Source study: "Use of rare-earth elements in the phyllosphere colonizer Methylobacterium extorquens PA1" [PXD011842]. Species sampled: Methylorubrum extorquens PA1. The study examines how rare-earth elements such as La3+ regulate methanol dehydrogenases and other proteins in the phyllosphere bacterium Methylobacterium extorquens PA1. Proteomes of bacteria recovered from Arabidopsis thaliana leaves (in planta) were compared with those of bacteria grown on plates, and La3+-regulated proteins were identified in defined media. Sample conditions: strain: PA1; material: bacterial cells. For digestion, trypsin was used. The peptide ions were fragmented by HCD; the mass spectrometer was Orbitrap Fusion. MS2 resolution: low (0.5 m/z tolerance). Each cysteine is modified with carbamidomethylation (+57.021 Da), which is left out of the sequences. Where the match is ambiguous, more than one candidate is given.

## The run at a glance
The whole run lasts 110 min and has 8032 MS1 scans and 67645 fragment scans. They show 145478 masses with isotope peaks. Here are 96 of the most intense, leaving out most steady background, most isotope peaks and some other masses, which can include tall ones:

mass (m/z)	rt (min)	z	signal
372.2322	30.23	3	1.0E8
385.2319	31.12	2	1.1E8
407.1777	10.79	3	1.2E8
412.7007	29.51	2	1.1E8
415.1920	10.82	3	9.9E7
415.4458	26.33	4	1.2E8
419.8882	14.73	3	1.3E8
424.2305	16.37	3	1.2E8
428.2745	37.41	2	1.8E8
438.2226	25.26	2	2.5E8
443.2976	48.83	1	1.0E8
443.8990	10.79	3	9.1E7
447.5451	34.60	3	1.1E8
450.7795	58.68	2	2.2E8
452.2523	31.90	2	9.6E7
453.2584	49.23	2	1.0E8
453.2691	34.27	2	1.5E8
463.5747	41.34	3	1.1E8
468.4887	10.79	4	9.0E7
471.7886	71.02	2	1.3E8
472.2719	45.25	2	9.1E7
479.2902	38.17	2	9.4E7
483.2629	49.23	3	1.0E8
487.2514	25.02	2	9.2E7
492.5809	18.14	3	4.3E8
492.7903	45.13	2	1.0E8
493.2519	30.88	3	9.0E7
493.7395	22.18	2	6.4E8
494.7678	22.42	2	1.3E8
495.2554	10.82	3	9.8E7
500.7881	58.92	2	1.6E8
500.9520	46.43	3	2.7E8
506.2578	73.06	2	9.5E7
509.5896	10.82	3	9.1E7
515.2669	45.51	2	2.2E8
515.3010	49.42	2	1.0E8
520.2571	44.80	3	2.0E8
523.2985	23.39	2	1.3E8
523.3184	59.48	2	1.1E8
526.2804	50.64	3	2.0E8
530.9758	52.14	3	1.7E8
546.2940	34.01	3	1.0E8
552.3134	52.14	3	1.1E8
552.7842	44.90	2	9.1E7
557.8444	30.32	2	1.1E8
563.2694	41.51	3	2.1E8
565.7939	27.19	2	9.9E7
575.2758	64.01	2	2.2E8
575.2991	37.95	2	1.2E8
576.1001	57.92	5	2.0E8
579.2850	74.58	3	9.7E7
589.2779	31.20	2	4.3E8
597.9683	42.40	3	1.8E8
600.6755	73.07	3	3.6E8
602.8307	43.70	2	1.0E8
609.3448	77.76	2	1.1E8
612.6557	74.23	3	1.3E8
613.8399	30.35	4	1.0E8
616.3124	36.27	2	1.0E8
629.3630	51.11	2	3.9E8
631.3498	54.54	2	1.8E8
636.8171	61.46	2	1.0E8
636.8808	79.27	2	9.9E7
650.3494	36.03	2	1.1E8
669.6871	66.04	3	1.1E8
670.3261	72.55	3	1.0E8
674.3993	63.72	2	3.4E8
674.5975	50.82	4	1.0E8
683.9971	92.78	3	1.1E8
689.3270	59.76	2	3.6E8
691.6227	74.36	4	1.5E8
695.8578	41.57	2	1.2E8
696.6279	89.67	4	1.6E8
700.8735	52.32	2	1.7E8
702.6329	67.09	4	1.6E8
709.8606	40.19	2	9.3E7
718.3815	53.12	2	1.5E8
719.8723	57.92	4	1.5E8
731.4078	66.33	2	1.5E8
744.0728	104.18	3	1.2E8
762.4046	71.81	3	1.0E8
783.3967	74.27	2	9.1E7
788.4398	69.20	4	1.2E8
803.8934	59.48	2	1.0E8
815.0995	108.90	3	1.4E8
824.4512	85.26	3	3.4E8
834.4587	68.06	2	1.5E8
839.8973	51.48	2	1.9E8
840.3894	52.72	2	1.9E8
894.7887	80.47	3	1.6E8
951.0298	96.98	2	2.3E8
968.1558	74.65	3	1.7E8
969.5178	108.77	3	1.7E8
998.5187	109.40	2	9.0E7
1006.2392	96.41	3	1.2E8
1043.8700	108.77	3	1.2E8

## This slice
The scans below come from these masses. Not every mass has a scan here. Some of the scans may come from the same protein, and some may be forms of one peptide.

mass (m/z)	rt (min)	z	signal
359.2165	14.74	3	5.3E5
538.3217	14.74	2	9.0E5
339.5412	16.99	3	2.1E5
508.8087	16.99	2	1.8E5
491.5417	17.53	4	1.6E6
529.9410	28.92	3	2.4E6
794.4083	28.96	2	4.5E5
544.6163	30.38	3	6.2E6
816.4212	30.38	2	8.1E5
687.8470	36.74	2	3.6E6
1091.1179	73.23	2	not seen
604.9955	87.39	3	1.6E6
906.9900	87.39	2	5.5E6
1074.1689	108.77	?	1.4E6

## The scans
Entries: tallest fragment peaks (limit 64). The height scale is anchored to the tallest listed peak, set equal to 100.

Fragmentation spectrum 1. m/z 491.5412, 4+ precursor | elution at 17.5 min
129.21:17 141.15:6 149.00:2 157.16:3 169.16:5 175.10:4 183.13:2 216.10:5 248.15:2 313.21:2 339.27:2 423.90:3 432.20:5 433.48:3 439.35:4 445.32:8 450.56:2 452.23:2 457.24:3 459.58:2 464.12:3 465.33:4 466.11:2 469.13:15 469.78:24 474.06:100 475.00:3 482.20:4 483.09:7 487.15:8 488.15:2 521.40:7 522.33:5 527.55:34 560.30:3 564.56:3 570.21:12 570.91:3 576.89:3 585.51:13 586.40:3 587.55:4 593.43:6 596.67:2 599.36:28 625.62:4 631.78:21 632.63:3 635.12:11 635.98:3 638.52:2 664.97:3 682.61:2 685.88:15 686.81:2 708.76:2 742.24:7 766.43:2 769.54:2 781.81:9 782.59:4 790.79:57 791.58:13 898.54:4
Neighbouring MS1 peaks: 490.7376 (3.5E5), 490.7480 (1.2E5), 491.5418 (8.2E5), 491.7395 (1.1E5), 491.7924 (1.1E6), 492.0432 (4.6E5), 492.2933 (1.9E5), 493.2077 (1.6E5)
Annotated peaks: y1 (175.10); y4 (432.20); y5 (560.30); y10 2+ (585.51); y11 2+ (635.12); y12 2+ (685.88); y14 2+ (790.79); y14 3+ (527.55); y15 3+ (570.21); y16 3+ (599.36); y17 3+ (631.78); b2 (169.16); y1-H2O (157.16); a2 (141.15); y14-H2O 2+ or y14-NH3 2+ (781.81); parent-H2O 4+ (487.15)
Best candidate: APSKPLTVKRPVEQGTVR - very strong, 99%

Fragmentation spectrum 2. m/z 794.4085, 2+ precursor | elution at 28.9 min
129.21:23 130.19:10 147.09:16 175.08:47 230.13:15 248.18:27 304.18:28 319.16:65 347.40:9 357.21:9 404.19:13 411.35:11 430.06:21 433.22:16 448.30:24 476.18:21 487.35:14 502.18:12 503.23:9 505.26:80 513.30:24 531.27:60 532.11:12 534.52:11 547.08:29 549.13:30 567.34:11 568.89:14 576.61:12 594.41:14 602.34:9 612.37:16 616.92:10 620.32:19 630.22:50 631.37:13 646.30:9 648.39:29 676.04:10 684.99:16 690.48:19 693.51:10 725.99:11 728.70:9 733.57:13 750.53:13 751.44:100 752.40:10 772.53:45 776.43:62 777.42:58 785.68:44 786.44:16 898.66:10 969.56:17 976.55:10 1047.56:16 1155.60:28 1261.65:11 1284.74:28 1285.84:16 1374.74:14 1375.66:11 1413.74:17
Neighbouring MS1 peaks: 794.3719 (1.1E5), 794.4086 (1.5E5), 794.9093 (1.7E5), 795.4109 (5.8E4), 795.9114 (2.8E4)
Annotated peaks: y1 (175.08); y2 (304.18); y3 (433.22); y9 (976.55); y10 (1047.56); y12 (1261.65); y13 (1374.74); b6 (612.37); b9 (898.66); b10 (969.56); b12 (1155.60); b13 (1284.74); b14 (1413.74); y5-NH3 (602.34); b6-H2O (594.41); a5 (513.30); parent-H2O 2+ (785.68); b13 M+1 (1285.84); y13 M+1 (1375.66)
Best candidate: GRLTIANATAGEEER - very strong, 99%

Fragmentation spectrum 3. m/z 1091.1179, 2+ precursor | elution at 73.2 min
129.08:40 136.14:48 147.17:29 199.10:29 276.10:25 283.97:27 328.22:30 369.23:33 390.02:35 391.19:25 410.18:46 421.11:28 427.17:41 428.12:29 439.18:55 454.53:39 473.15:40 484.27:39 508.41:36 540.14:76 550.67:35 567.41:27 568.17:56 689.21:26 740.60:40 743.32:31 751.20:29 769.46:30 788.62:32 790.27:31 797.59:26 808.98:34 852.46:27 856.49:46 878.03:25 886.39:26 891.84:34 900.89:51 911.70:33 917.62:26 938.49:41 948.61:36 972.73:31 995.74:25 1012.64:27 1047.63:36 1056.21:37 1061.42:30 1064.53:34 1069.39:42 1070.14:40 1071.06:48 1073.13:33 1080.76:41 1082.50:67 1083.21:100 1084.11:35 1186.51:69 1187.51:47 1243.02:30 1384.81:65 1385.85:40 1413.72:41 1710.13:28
Annotated peaks: y4 (473.15); y12 (1384.81); b3 (369.23); b4 (484.27); b7 (797.59); b16 2+ (911.70); parent-H2O 2+ (1082.50); y12 M+1 (1385.85)
Best candidate: IVRDVTIPETITIQELANR - strong, 90%

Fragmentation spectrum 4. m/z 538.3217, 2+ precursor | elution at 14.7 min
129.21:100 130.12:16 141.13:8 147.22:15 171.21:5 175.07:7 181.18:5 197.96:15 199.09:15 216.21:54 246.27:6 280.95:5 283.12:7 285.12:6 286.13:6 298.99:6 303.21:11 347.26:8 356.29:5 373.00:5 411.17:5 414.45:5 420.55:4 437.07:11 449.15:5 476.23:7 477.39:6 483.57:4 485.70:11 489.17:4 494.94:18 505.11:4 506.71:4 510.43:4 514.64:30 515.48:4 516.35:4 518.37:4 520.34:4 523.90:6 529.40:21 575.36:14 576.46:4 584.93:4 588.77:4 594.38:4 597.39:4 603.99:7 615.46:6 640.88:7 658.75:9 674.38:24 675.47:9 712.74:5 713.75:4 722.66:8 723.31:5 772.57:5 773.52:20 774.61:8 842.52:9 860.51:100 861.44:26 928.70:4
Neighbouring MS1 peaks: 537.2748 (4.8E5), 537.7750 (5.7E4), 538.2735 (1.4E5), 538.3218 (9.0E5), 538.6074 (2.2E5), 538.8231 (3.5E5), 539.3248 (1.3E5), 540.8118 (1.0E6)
Annotated peaks: y1 (147.22); y2 (246.27); y3 (347.26); y4 (476.23); y5 (575.36); y6 (674.38); y7 (773.52); y8 (860.51); y9 2+ (494.94); b2 (216.21); b3 (303.21); y1-H2O (129.21); y8-H2O (842.52); b3-H2O (285.12); b3-NH3 (286.13); parent-H2O 2+ (529.40); y5 M+1 (576.46); y6 M+1 (675.47); y7 M+1 (774.61); y8 M+1 (861.44)
Best candidate: SKSVVVETVK - very strong, 99%

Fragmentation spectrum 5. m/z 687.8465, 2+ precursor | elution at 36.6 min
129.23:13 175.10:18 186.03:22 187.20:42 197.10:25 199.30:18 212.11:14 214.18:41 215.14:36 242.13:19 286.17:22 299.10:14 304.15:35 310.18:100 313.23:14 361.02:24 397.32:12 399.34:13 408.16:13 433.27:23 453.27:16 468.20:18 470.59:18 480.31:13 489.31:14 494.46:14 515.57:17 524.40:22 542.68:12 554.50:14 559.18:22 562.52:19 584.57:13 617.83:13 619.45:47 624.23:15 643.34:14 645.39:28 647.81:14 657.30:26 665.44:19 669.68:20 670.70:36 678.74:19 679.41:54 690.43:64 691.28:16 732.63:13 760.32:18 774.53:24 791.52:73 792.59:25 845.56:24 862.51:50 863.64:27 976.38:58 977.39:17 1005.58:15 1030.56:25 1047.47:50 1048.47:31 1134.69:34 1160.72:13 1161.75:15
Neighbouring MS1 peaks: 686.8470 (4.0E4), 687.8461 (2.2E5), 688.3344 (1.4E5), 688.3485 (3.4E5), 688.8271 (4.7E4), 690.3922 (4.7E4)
Relative to scan 2, this peptide measures about 213.12 Da lighter. Recurring here: that scan's y1, y2, y3, y9 and y10. Shifted by that mass: scan 2's b6 to 399.34 (b4 here).
Annotated peaks: y1 (175.10); y2 (304.15); y3 (433.27); y4 (562.52); y5 (619.45); y6 (690.43); y7 (791.52); y8 (862.51); y9 (976.38); y10 (1047.47); y10 2+ (524.40); y11 (1160.72); b4 (399.34); b6 (584.57); y2-H2O (286.17); y10-NH3 (1030.56); b2-H2O (197.10); b3-H2O (310.18); a2 (187.20); parent-H2O 2+ (678.74); y6 M+1 (691.28); y7 M+1 (792.59); y8 M+1 (863.64); y9 M+1 (977.39); y10 M+1 (1048.47)
Best candidate: LTIANATAGEEER - very strong, 99%

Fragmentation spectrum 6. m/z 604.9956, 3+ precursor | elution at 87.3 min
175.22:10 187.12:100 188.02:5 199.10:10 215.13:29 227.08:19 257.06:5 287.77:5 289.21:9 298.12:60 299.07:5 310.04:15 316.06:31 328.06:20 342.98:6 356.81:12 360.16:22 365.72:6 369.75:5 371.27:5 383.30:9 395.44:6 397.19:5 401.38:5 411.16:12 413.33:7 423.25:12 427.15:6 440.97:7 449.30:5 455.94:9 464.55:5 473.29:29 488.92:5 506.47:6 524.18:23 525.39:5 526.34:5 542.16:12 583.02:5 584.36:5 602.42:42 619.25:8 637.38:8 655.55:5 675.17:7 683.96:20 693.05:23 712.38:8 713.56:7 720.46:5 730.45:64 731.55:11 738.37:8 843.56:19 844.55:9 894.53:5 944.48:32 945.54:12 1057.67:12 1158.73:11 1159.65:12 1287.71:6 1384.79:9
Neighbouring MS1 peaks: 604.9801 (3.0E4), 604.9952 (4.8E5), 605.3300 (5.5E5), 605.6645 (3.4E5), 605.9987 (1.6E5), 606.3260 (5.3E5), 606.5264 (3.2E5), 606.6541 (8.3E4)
Annotated peaks: y1 (175.22); y2 (289.21); y3 (360.16); y4 (473.29); y5 (602.42); y6 (730.45); y6 2+ (365.72); y7 (843.56); y8 (944.48); y9 (1057.67); y10 (1158.73); y11 (1287.71); y12 (1384.79); y12 2+ (693.05); b2 (215.13); b3 (316.06); b5 (526.34); b10 2+ (542.16); y5-H2O (584.36); y6-H2O (712.38); y12-H2O 2+ (683.96); b3-H2O (298.12); b6-H2O (637.38); b7-H2O (738.37); a2 (187.12); y6 M+1 (731.55); y7 M+1 (844.55); y8 M+1 (945.54)
Best candidate: DVTIPETITIQELANR - very strong, 99%

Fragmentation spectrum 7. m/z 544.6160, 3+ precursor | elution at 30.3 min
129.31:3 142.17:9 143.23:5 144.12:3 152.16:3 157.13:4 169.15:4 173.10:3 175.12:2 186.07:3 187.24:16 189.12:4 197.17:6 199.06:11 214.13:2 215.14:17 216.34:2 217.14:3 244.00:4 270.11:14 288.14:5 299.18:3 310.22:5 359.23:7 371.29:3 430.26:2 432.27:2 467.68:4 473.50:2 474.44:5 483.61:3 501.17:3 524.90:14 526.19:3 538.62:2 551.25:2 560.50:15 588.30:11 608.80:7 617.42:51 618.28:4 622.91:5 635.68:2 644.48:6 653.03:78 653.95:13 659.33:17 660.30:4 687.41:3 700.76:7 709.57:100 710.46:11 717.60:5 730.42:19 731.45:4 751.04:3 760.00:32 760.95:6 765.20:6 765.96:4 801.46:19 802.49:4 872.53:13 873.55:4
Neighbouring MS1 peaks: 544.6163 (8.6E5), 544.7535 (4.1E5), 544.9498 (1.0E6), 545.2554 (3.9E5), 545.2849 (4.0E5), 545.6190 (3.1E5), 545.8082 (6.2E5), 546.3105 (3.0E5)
Annotated peaks: y1 (175.12); y3 (432.27); y8 2+ (474.44); y9 2+ (524.90); y10 2+ (560.50); y11 2+ (617.42); y12 2+ (653.03); y13 2+ (709.57); y14 2+ (760.00); b2 (215.14); y6-H2O (801.46); b2-H2O (197.17); b3-H2O (310.22); a2 (187.24); y6-H2O M+1 (802.49)
Best candidate: LTIANATAGEEERTR - very strong, 99%

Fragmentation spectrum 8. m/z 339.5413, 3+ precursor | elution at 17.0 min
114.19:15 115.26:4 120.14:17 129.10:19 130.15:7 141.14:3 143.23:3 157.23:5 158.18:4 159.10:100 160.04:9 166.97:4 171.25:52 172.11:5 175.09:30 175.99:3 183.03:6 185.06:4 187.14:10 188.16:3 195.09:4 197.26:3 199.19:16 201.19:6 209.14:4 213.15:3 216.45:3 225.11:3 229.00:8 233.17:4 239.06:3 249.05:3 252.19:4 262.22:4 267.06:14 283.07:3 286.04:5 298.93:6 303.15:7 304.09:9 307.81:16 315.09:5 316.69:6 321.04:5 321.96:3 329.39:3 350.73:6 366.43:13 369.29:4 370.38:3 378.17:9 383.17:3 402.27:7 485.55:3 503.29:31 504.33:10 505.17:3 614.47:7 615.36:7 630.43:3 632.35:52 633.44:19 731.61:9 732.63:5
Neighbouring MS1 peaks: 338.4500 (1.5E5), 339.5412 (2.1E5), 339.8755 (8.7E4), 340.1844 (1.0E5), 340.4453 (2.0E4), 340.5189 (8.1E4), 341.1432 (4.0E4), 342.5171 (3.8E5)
Annotated peaks: y1 (175.09); y2 (303.15); y3 (402.27); y4 (503.29); y4 2+ (252.19); y5 (632.35); y5 2+ (316.69); y6 2+ (366.43); b2 (187.14); a2 (159.10); y4 M+1 (504.33); y5 M+1 (633.44)
Best candidate: SVVVETVKR - very strong, 99%

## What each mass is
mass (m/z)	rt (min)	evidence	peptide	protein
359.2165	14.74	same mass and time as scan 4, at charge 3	SKSVVVETVK	infB
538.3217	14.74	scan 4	SKSVVVETVK	infB
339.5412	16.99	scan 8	SVVVETVKR	infB
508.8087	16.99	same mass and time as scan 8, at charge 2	SVVVETVKR	infB
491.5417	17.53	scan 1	APSKPLTVKRPVEQGTVR	infB
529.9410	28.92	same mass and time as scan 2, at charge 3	GRLTIANATAGEEER	infB
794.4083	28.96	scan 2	GRLTIANATAGEEER	infB
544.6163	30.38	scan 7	LTIANATAGEEERTR	infB
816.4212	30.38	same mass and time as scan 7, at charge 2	LTIANATAGEEERTR	infB
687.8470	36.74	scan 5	LTIANATAGEEER	infB
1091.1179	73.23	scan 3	IVRDVTIPETITIQELANR	infB
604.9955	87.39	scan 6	DVTIPETITIQELANR	infB
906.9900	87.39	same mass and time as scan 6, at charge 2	DVTIPETITIQELANR	infB
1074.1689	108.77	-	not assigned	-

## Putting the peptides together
- Scans 1, 2, 3, 4, 5, 6, 7 and 8: 8 peptides of Translation initiation factor IF-2 (infB, A0A2N9AQR3, Methylorubrum extorquens). These scans cover residues 15-32, 40-50, 361-377 and 401-419 of its 989 residues.